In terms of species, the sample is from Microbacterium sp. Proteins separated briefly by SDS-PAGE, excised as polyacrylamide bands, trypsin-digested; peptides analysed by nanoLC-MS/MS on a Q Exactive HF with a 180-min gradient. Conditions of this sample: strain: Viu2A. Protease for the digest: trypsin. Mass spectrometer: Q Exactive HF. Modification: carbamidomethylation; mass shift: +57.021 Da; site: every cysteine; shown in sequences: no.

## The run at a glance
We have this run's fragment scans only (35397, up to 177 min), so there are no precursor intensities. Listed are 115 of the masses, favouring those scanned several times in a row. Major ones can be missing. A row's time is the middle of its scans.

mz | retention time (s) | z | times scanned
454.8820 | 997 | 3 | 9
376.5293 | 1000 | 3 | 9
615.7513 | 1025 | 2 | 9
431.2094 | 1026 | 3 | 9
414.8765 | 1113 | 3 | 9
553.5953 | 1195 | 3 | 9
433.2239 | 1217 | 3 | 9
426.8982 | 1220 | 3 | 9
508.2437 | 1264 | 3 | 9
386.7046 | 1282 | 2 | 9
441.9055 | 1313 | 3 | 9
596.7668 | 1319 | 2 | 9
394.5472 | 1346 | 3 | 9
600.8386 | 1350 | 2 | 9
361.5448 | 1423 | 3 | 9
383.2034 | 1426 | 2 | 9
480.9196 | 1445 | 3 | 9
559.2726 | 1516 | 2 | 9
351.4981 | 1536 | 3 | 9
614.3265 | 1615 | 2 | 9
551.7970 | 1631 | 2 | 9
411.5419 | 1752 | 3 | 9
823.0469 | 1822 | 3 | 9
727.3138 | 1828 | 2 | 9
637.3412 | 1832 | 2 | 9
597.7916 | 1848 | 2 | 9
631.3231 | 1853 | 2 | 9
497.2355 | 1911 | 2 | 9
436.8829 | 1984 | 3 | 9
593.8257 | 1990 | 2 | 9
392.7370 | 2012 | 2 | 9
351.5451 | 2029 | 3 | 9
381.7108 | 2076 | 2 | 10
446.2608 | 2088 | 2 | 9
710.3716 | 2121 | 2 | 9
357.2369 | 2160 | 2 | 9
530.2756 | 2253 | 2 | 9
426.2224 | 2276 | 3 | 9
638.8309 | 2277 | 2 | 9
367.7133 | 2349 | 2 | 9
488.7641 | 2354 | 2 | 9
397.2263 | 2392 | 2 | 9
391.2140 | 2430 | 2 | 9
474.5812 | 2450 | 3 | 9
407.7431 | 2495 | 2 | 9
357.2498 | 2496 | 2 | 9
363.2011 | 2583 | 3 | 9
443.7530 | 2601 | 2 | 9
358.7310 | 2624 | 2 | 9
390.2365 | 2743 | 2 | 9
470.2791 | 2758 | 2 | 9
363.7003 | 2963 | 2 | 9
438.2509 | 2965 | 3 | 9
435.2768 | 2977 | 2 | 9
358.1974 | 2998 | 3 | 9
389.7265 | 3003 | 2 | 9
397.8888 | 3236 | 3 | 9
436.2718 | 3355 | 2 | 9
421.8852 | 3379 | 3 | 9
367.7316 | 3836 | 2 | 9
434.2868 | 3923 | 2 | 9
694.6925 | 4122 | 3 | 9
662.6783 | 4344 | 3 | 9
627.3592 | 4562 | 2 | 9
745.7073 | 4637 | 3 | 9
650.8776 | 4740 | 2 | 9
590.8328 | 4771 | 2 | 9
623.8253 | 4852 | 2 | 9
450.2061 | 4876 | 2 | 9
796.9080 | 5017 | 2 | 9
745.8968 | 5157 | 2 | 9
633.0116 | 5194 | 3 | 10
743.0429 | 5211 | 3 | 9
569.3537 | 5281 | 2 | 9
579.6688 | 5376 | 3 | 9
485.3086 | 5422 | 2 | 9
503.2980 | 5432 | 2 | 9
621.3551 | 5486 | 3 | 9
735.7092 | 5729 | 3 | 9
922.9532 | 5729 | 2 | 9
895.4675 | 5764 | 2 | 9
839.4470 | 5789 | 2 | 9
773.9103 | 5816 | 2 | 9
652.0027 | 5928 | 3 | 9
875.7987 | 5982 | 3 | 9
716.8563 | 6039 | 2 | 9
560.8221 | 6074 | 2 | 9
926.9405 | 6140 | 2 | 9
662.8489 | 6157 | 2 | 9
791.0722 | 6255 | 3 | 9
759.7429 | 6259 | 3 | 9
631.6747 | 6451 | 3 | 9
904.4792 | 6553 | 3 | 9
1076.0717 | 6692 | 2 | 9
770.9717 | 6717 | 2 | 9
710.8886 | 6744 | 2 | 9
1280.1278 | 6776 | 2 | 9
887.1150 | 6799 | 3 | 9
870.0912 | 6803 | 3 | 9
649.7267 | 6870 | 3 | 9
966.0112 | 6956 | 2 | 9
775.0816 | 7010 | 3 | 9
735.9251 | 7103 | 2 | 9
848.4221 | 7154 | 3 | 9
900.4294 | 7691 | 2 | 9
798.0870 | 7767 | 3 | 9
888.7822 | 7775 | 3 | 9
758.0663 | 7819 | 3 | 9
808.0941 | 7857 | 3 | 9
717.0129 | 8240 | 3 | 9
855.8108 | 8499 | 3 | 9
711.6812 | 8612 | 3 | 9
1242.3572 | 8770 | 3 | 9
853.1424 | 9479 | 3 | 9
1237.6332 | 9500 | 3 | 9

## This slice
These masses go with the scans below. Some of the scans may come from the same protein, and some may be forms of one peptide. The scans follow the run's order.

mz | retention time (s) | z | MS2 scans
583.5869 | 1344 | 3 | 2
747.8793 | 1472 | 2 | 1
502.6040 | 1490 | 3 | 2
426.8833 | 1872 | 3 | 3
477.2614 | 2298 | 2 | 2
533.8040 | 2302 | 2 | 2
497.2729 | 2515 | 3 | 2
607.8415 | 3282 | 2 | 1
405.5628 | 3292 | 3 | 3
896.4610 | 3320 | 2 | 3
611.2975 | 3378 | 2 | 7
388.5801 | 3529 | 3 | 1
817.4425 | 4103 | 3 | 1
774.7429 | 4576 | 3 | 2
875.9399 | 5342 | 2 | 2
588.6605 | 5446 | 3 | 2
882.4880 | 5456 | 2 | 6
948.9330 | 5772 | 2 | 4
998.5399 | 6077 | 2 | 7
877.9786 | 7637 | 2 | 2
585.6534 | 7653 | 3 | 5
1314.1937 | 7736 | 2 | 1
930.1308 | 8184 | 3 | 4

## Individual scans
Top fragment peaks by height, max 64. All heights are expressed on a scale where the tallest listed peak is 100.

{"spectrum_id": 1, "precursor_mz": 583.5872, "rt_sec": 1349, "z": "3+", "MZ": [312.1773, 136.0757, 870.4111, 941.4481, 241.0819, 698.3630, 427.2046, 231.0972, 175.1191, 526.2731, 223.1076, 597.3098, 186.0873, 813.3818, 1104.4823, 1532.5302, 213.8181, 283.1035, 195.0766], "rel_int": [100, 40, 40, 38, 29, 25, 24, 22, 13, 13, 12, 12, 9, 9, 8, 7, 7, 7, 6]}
Top hit: EEANNSYAGDTAVDHR
Conf.: 99%
Peak identities: y1 at 175.1191 | y2 at 312.1773 | y3 at 427.2046 | y4 at 526.2731 | y5 at 597.3098 | y6 at 698.3630 | y7 at 813.3818 | y8 at 870.4111 | y9 at 941.4481 | b2-H2O at 241.0819 | a2 at 231.0972 | int(AN) at 186.0873 | Y immonium at 136.0757

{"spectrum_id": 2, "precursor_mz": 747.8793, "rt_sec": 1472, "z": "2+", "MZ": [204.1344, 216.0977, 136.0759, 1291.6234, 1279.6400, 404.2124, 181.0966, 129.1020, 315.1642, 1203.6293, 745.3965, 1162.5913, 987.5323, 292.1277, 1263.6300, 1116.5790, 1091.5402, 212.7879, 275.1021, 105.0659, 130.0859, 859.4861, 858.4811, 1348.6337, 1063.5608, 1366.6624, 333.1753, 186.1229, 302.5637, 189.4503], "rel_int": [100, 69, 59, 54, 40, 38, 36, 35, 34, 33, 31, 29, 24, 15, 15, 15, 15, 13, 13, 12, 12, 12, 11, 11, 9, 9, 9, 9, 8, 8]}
Top hit: YQSINRETVAEGK
Conf.: 99%
Peak identities: y2 at 204.1344 | y3 at 333.1753 | y4 at 404.2124 | y11 at 1203.6293 | b2 at 292.1277 | b9 at 1091.5402 | b10 at 1162.5913 | b11 at 1291.6234 | b12 at 1348.6337 | y1-H2O at 129.1020 | y1-NH3 at 130.0859 | y2-H2O at 186.1229 | y3-H2O at 315.1642 | b2-NH3 at 275.1021 | a11 at 1263.6300 | int(QS) at 216.0977 | Y immonium at 136.0759

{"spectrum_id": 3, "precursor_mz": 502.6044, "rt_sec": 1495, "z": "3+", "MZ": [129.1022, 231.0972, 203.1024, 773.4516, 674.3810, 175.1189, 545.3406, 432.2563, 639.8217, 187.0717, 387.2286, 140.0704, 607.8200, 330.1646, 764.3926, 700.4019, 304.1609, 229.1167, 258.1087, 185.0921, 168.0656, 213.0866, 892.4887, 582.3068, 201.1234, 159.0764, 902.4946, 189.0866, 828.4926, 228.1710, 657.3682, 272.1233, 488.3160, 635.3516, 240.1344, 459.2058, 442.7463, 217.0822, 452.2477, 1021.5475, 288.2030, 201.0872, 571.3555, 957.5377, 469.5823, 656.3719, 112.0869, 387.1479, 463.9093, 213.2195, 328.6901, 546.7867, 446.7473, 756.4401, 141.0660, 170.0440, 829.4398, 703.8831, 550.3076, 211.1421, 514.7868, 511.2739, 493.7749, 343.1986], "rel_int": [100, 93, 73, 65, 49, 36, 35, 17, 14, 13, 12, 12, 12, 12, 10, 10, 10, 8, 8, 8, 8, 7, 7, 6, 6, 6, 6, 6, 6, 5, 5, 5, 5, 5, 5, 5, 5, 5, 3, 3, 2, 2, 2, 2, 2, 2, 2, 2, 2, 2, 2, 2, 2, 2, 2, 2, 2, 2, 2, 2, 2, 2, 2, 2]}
Top hit: VKDAAEKEM[Oxidation]SLIR
Conf.: 90%
Peak identities: y1 at 175.1189 | y2 at 288.2030 | y4 at 488.3160 | y5 at 635.3516 | y6 at 764.3926 | y7 at 892.4887 | y7(2+) at 446.7473 | y8 at 1021.5475 | y8(2+) at 511.2739 | y9(2+) at 546.7867 | y10(2+) at 582.3068 | y11(2+) at 639.8217 | y12(3+) at 469.5823 | b2 at 228.1710 | b3 at 343.1986 | y5-CH4SO at 571.3555 | y6-CH4SO at 700.4019 | y7-CH4SO at 828.4926 | y8-CH4SO at 957.5377 | y9-CH4SO(2+) at 514.7868 | y10-CH4SO(2+) at 550.3076 | y11-CH4SO(2+) at 607.8200 | b2-NH3 at 211.1421 | R-NH3 immonium at 112.0869

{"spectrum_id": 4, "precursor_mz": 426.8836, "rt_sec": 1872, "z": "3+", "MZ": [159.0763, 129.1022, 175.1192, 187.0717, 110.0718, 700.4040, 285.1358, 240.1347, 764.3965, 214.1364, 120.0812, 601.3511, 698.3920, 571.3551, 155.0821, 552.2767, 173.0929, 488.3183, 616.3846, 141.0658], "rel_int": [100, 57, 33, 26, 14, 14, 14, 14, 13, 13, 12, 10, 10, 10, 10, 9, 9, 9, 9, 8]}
Compared with scan 3, this peptide measures about 227.16 Da lighter. Shared peaks include that scan's y1, y4 and y6.
Top hit: DAAEKEM[Oxidation]SLIR
Conf.: 90%
Peak identities: y1 at 175.1192 | y4 at 488.3183 | y6 at 764.3965 | b2 at 187.0717 | y5-CH4SO at 571.3551 | y6-CH4SO at 700.4040 | a2 at 159.0763

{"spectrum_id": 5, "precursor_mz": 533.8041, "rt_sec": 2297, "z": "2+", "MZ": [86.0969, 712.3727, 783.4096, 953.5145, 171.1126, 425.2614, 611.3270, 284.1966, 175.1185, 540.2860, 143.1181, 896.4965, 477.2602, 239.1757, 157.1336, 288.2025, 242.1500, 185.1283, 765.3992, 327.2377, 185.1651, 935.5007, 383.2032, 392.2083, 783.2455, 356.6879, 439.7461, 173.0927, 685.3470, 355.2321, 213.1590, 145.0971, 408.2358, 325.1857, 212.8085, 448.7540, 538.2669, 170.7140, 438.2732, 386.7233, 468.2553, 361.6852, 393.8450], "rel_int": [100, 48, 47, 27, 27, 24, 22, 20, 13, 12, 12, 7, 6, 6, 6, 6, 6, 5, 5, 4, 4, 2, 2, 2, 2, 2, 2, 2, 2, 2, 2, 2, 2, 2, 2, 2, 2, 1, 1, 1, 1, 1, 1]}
Top hit: IGLATADHIR
Conf.: 99%
Peak identities: y1 at 175.1185 | y2 at 288.2025 | y3 at 425.2614 | y4 at 540.2860 | y5 at 611.3270 | y6 at 712.3727 | y6(2+) at 356.6879 | y7 at 783.4096 | y7(2+) at 392.2083 | y8 at 896.4965 | y8(2+) at 448.7540 | y9 at 953.5145 | y9(2+) at 477.2602 | b2 at 171.1126 | b3 at 284.1966 | b4 at 355.2321 | y3-NH3 at 408.2358 | y7-H2O at 765.3992 | y7-H2O(2+) at 383.2032 | y8-H2O(2+) at 439.7461 | y9-H2O at 935.5007 | y9-H2O(2+) at 468.2553 | b5-H2O at 438.2732 | a2 at 143.1181 | a4 at 327.2377 | int(AT-CO) at 145.0971 | int(LA-CO) at 157.1336 | int(AT) at 173.0927 | int(LA) at 185.1283 | int(GLA) at 242.1500 | L/I immonium at 86.0969

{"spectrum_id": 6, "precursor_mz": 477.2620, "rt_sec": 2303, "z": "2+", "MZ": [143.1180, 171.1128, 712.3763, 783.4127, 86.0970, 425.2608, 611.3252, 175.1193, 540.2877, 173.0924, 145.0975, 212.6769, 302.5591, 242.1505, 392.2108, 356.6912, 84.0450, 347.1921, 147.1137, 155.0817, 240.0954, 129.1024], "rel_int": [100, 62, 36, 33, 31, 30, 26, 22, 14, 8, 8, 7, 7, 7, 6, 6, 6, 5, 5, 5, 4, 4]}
Compared with scan 5, the neutral mass is about 113.08 Da lighter. Recurring here: scan 5's y1, y3, y4, y5, y6, y6(2+), y7 and y7(2+). Moved by the same mass: scan 5's b3 to 171.1128 (b2 here), b4 to 242.1505 (b3 here).
Top hit: GLATADHIR
Conf.: 99%
Peak identities: y1 at 175.1193 | y3 at 425.2608 | y4 at 540.2877 | y5 at 611.3252 | y6 at 712.3763 | y6(2+) at 356.6912 | y7 at 783.4127 | y7(2+) at 392.2108 | b2 at 171.1128 | b3 at 242.1505 | a2 at 143.1180 | int(AT-CO) at 145.0975 | int(AT-H2O) at 155.0817 | int(AT) at 173.0924 | L/I immonium at 86.0970

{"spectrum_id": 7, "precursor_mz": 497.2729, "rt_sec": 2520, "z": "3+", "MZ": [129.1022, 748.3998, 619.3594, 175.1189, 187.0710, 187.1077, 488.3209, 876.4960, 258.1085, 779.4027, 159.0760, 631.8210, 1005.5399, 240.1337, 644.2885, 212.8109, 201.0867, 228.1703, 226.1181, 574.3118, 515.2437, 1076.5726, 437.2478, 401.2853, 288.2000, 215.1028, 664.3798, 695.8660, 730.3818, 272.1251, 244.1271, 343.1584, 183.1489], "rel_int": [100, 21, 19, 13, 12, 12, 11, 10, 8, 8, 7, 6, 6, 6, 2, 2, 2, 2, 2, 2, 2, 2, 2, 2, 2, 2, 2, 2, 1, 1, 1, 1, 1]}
Against scan 3, the neutral mass is about 15.99 Da lighter. Shared peaks include scan 3's b2, y1, y2 and y4. Shifted by that mass, divided by the ion's charge: that scan's y5 to 619.3594, y6 to 748.3998, y7 to 876.4960, y8 to 1005.5399, y10(2+) to 574.3118.
Top hit: VKDAAEKEMSLIR
Conf.: 99%
Peak identities: y1 at 175.1189 | y2 at 288.2000 | y3 at 401.2853 | y4 at 488.3209 | y5 at 619.3594 | y6 at 748.3998 | y7 at 876.4960 | y8 at 1005.5399 | y9 at 1076.5726 | y10(2+) at 574.3118 | y11(2+) at 631.8210 | y12(2+) at 695.8660 | b2 at 228.1703 | y6-H2O at 730.3818 | int(DAA) at 258.1085 | int(AAE) at 272.1251

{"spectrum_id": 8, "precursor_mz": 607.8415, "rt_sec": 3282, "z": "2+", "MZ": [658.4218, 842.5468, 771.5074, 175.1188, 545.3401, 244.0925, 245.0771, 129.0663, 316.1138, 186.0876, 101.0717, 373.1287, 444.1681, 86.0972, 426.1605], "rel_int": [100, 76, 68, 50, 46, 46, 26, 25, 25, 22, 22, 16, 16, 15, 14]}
Top hit: GADEAILKLER
Conf.: 99%
Peak identities: y1 at 175.1188 | y4 at 545.3401 | y5 at 658.4218 | y6 at 771.5074 | y7 at 842.5468 | b2 at 129.0663 | b3 at 244.0925 | b4 at 373.1287 | b5 at 444.1681 | b5-H2O at 426.1605 | a2 at 101.0717 | int(DE) at 245.0771 | int(ADE) at 316.1138 | L/I immonium at 86.0972

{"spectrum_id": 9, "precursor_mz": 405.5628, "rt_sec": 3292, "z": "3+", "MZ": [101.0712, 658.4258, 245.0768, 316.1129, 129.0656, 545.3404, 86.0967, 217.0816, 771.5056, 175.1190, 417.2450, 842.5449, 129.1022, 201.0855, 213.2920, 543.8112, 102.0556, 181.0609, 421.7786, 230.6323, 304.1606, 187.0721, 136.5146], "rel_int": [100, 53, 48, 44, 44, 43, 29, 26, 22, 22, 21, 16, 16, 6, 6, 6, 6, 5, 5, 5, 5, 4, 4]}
The same neutral mass as scan 8, in a different charge state and at about the same time. Shared peaks include scan 8's b2, y1, y4, y5, y6 and y7.
Top hit: GADEAILKLER
Conf.: 99%
Peak identities: y1 at 175.1190 | y2 at 304.1606 | y3 at 417.2450 | y4 at 545.3404 | y5 at 658.4258 | y6 at 771.5056 | y7 at 842.5449 | y7(2+) at 421.7786 | y9(2+) at 543.8112 | b2 at 129.0656 | a2 at 101.0712 | int(AD) at 187.0721 | int(EA) at 201.0855 | int(DE-CO) at 217.0816 | int(DE) at 245.0768 | int(ADE) at 316.1129 | L/I immonium at 86.0967 | E immonium at 102.0556

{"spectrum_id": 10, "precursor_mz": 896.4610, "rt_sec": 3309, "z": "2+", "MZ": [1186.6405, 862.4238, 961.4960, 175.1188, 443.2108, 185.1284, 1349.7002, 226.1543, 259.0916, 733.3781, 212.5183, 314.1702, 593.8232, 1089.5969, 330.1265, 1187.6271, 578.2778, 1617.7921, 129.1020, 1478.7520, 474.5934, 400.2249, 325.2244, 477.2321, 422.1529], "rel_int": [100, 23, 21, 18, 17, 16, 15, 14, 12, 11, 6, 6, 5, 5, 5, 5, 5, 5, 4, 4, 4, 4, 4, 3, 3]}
Top hit: LAEEYPKVETAASLDR
Conf.: 99%
Peak identities: y1 at 175.1188 | y7 at 733.3781 | y8 at 862.4238 | y9 at 961.4960 | y10 at 1089.5969 | y11 at 1186.6405 | y11(2+) at 593.8232 | y12 at 1349.7002 | y13 at 1478.7520 | b2 at 185.1284 | b3 at 314.1702 | b4 at 443.2108 | b15 at 1617.7921 | int(PK) at 226.1543 | int(EE) at 259.0916 | int(PKV) at 325.2244 | int(AEE) at 330.1265 | int(EEY) at 422.1529

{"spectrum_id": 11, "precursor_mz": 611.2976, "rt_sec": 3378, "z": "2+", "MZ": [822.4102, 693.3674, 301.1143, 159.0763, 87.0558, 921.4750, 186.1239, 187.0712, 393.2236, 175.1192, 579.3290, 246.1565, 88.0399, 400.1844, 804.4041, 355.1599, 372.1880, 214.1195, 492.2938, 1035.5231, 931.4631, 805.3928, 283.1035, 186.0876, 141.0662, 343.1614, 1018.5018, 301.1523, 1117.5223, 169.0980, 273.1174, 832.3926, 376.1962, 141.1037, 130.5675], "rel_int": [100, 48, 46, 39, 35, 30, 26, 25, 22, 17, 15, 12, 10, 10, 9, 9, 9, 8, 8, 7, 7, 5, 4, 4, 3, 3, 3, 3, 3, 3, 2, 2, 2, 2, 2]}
Top hit: DANVENSVFAR
Conf.: 99%
Peak identities: y1 at 175.1192 | y2 at 246.1565 | y3 at 393.2236 | y4 at 492.2938 | y5 at 579.3290 | y6 at 693.3674 | y7 at 822.4102 | y8 at 921.4750 | y9 at 1035.5231 | b2 at 187.0712 | b3 at 301.1143 | b4 at 400.1844 | y3-NH3 at 376.1962 | y7-H2O at 804.4041 | y9-NH3 at 1018.5018 | b3-H2O at 283.1035 | a1 at 88.0399 | a2 at 159.0763 | a3 at 273.1174 | a4 at 372.1880 | int(AN) at 186.0876 | int(NV-CO) at 186.1239 | int(NV) at 214.1195 | int(NSV) at 301.1523 | int(NVE) at 343.1614 | N immonium at 87.0558

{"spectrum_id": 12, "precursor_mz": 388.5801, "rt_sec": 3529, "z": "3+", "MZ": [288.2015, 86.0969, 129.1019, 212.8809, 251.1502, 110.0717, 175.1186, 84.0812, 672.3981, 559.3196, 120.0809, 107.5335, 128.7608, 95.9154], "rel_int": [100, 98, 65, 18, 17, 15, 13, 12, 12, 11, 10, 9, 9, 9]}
Top hit: IKLHLGVDIR
Conf.: 90%
Peak identities: y1 at 175.1186 | y2 at 288.2015 | y5 at 559.3196 | y6 at 672.3981 | int(LH) at 251.1502 | K-NH3 immonium at 84.0812 | L/I immonium at 86.0969 | H immonium at 110.0717

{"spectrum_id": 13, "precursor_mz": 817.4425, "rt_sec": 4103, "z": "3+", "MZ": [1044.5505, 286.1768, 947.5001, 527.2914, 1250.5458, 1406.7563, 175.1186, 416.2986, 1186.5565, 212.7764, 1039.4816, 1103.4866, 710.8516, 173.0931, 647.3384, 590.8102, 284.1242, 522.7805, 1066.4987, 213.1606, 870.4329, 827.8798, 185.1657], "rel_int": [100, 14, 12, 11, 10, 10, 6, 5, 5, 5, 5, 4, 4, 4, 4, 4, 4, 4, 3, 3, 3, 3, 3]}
Top hit: KVTVVDHADTNLLPGEMVDLKR
Conf.: 90%
Peak identities: y1 at 175.1186 | y3 at 416.2986 | y8 at 947.5001 | y9 at 1044.5505 | y9(2+) at 522.7805 | b11(2+) at 590.8102 | b12(2+) at 647.3384 | b13 at 1406.7563 | int(PGE) at 284.1242
Likely also present: TALVFGQM[Oxidation]DEPPGTR [z=2] - b2 at 173.0931 | b3 at 286.1768 | y5 at 527.2914 | y10 at 1103.4866 | y11 at 1250.5458

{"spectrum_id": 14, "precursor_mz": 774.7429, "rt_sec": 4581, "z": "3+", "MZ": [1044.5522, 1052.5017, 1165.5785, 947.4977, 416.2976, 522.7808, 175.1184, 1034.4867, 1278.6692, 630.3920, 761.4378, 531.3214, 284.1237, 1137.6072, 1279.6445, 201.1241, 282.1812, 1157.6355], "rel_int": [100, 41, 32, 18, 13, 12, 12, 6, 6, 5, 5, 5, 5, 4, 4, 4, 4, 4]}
Compared with scan 13, this peptide measures about 128.10 Da lighter. Recurring here: that scan's y1, y3, y8, y9 and y9(2+). Moved by the same mass: that scan's b13 to 1278.6692 (b12 here).
Top hit: VTVVDHADTNLLPGEMVDLKR
Conf.: 99%
Peak identities: y1 at 175.1184 | y3 at 416.2976 | y4 at 531.3214 | y5 at 630.3920 | y6 at 761.4378 | y8 at 947.4977 | y9 at 1044.5522 | y9(2+) at 522.7808 | y10 at 1157.6355 | b2 at 201.1241 | b10 at 1052.5017 | b11 at 1165.5785 | b12 at 1278.6692 | b3-H2O at 282.1812 | b10-H2O at 1034.4867 | int(PGE) at 284.1237

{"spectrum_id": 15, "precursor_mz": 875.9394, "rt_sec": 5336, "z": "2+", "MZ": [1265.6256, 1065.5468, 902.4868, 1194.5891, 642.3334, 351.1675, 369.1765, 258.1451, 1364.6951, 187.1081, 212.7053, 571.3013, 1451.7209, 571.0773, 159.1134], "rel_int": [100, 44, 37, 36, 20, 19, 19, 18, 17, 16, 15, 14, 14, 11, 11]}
Top hit: EGLSVAEYFIATHGTR
Conf.: 99%
Peak identities: y5 at 571.3013 | y6 at 642.3334 | y8 at 902.4868 | y9 at 1065.5468 | y10 at 1194.5891 | y11 at 1265.6256 | y12 at 1364.6951 | y13 at 1451.7209 | b4-H2O at 369.1765 | int(SV-CO) at 159.1134 | int(SV) at 187.1081 | int(GLS) at 258.1451

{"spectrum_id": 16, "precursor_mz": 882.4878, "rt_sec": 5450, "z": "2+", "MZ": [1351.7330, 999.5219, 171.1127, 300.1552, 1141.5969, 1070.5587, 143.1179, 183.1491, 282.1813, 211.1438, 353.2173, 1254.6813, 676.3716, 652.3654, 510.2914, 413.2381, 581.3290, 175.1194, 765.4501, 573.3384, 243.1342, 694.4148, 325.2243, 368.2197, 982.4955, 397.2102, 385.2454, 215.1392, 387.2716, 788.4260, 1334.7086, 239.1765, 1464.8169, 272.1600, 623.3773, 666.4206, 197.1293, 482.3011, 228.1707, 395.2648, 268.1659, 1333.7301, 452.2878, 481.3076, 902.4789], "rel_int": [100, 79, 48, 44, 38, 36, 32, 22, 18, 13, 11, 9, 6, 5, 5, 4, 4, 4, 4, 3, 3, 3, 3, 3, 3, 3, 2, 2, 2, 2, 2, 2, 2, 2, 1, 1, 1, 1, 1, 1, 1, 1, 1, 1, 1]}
Top hit: GLELPIAAPNSQGELVR
Conf.: 99%
Peak identities: y1 at 175.1194 | y3 at 387.2716 | y5 at 573.3384 | y7 at 788.4260 | y9 at 999.5219 | y10 at 1070.5587 | y11 at 1141.5969 | y12 at 1254.6813 | y13 at 1351.7330 | y13(2+) at 676.3716 | y14 at 1464.8169 | b2 at 171.1127 | b3 at 300.1552 | b4 at 413.2381 | b5 at 510.2914 | b6 at 623.3773 | b7 at 694.4148 | b8 at 765.4501 | y9-NH3 at 982.4955 | y13-H2O at 1333.7301 | y13-NH3 at 1334.7086 | a2 at 143.1179 | a3 at 272.1600 | a4 at 385.2454 | a5 at 482.3011 | a7 at 666.4206 | int(LP-CO) at 183.1491 | int(LP) at 211.1438 | int(LE-CO) at 215.1392 | int(LE) at 243.1342 | int(PIA) at 282.1813 | int(PIAA) at 353.2173 | int(LPIA) at 395.2648

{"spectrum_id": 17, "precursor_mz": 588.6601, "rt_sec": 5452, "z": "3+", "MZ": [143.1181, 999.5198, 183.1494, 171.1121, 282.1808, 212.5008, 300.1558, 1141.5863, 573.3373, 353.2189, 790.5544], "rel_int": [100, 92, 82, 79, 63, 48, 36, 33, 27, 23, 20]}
The same neutral mass as scan 16, in a different charge state and at about the same time. Shared peaks include scan 16's b2, b3, y5, y9 and y11.
Top hit: GLELPIAAPNSQGELVR
Conf.: 90%
Peak identities: y5 at 573.3373 | y9 at 999.5198 | y11 at 1141.5863 | b2 at 171.1121 | b3 at 300.1558 | a2 at 143.1181 | int(PIA) at 282.1808 | int(PIAA) at 353.2189

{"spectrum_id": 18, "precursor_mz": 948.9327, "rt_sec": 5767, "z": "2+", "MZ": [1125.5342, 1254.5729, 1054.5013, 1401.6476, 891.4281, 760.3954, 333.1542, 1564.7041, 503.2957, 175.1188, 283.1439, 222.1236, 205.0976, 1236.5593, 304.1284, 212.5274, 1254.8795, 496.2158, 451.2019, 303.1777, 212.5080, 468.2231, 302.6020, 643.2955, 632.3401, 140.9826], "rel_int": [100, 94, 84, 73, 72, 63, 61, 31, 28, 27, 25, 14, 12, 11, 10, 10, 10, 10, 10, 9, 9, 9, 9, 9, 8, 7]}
Top hit: FGQYFEAYMGAESIQR
Conf.: 99%
Peak identities: y1 at 175.1188 | y2 at 303.1777 | y4 at 503.2957 | y5 at 632.3401 | y7 at 760.3954 | y8 at 891.4281 | y9 at 1054.5013 | y10 at 1125.5342 | y11 at 1254.5729 | y12 at 1401.6476 | y13 at 1564.7041 | b2 at 205.0976 | b3 at 333.1542 | b4 at 496.2158 | b5 at 643.2955 | y11-H2O at 1236.5593 | a4 at 468.2231

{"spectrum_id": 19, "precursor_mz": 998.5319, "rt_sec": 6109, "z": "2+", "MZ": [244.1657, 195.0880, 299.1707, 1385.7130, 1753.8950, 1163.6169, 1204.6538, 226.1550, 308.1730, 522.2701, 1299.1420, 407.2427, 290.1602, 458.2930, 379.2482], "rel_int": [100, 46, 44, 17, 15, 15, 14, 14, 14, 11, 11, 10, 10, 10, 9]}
Top hit: HGLVDASLGQAIFNDTLPK
Conf.: 90%
Peak identities: y2 at 244.1657 | y4 at 458.2930 | b2 at 195.0880 | b3 at 308.1730 | b4 at 407.2427 | b5 at 522.2701 | y2-H2O at 226.1550 | b3-H2O at 290.1602 | a4 at 379.2482 | int(LGQ) at 299.1707

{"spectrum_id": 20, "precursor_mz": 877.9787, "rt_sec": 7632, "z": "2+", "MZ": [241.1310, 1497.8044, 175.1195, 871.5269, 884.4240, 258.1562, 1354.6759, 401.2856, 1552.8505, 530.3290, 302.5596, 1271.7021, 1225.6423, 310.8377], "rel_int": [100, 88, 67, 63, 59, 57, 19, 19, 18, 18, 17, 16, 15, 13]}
Top hit: TRPEVWDVLEEIIR
Conf.: 90%
Peak identities: y1 at 175.1195 | y3 at 401.2856 | y4 at 530.3290 | y7 at 871.5269 | y10 at 1271.7021 | y12 at 1497.8044 | b2 at 258.1562 | b7 at 884.4240 | b10 at 1225.6423 | b11 at 1354.6759 | b2-NH3 at 241.1310

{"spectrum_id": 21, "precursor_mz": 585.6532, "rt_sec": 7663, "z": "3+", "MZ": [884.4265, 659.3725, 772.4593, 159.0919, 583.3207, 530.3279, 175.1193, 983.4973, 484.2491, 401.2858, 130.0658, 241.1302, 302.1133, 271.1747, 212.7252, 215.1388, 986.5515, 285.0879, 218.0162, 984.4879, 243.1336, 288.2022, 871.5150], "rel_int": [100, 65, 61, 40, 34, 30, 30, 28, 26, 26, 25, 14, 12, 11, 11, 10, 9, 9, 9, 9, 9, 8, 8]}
Same neutral mass as scan 20, at another charge. The peaks in common include that scan's b7, y1, y3, y4 and y7.
Top hit: TRPEVWDVLEEIIR
Conf.: 99%
Peak identities: y1 at 175.1193 | y2 at 288.2022 | y3 at 401.2858 | y4 at 530.3279 | y5 at 659.3725 | y6 at 772.4593 | y7 at 871.5150 | y8 at 986.5515 | b4 at 484.2491 | b5 at 583.3207 | b7 at 884.4265 | b8 at 983.4973 | y2-NH3 at 271.1747 | b2-NH3 at 241.1302 | int(LE-CO) at 215.1388 | int(LE) at 243.1336 | int(WD) at 302.1133 | W immonium at 159.0919

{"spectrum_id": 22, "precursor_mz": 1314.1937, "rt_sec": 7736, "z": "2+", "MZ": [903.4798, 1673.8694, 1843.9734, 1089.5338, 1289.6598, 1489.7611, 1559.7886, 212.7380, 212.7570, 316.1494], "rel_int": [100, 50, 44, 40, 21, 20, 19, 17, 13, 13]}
Top hit: TVDIGEAVGIIAAQSIGEPGTQLTMR
Conf.: 60%
Peak identities: y8 at 903.4798 | y10 at 1089.5338 | y12 at 1289.6598 | y15 at 1559.7886 | b3 at 316.1494

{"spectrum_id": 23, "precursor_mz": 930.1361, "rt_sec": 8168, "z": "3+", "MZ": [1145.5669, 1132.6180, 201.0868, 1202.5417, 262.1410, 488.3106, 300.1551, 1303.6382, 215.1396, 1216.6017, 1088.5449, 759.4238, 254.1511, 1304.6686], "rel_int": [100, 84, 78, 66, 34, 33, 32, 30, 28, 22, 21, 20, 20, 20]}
Top hit: TLASDVVNESGEVLASAGDDVGDVLIDK
Conf.: 90%
Peak identities: y2 at 262.1410 | y4 at 488.3106 | y7 at 759.4238 | y10 at 1088.5449 | y11 at 1145.5669 | y12 at 1216.6017 | y13 at 1303.6382 | b2 at 215.1396 | b12 at 1202.5417

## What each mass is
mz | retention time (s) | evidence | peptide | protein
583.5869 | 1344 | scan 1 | EEANNSYAGDTAVDHR | Mandelate racemase/muconate lactonizing enzyme family protein (A0ACD4B9G3)
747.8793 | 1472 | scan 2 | YQSINRETVAEGK | rpoC
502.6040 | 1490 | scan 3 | VKDAAEKEM[Oxidation]SLIR | rpoC
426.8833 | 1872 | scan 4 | DAAEKEM[Oxidation]SLIR | rpoC
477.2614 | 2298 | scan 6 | GLATADHIR | rpoC
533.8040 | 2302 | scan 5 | IGLATADHIR | rpoC
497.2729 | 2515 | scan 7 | VKDAAEKEMSLIR | rpoC
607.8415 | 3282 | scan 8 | GADEAILKLER | rpoC
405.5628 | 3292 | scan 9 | GADEAILKLER | rpoC
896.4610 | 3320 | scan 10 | LAEEYPKVETAASLDR | rpoC
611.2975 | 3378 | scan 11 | DANVENSVFAR | rpoC
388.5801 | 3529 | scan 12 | IKLHLGVDIR | Mandelate racemase/muconate lactonizing enzyme family protein (A0ACD4B9G3)
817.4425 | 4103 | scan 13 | KVTVVDHADTNLLPGEMVDLKR | rpoC
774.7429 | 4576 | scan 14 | VTVVDHADTNLLPGEMVDLKR | rpoC
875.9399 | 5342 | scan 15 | EGLSVAEYFIATHGTR | rpoC
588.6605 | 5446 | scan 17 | GLELPIAAPNSQGELVR | rpoC
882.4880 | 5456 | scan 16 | GLELPIAAPNSQGELVR | rpoC
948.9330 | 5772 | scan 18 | FGQYFEAYMGAESIQR | rpoC
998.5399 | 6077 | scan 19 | HGLVDASLGQAIFNDTLPK | rpoC
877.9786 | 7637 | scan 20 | TRPEVWDVLEEIIR | rpoC
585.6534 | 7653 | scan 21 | TRPEVWDVLEEIIR | rpoC
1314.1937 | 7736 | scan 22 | TVDIGEAVGIIAAQSIGEPGTQLTMR (uncertain) | rpoC, if the peptide is right
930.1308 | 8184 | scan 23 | TLASDVVNESGEVLASAGDDVGDVLIDK | rpoC

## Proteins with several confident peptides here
- Scans 1 and 12: 2 peptides of Mandelate racemase/muconate lactonizing enzyme family protein (NMQ05_06040, A0ACD4B9G3, Microbacterium maritypicum). These scans cover residues 16-31 and 181-190 of its 386 residues.
- Scans 2, 3, 4, 5, 6, 7, 8, 9, 10, 11, 13, 14, 15, 16, 17, 18, 19, 20, 21 and 23: 16 peptides of DNA-directed RNA polymerase subunit beta' (rpoC, A0A4Y4B5L0, Microbacterium maritypicum). These scans cover residues 12-21, 197-209, 211-221, 248-263, 479-492, 644-662, 683-698, 825-840, 879-934 and 1137-1171 of its 1291 residues. Scan 22 may belong here too.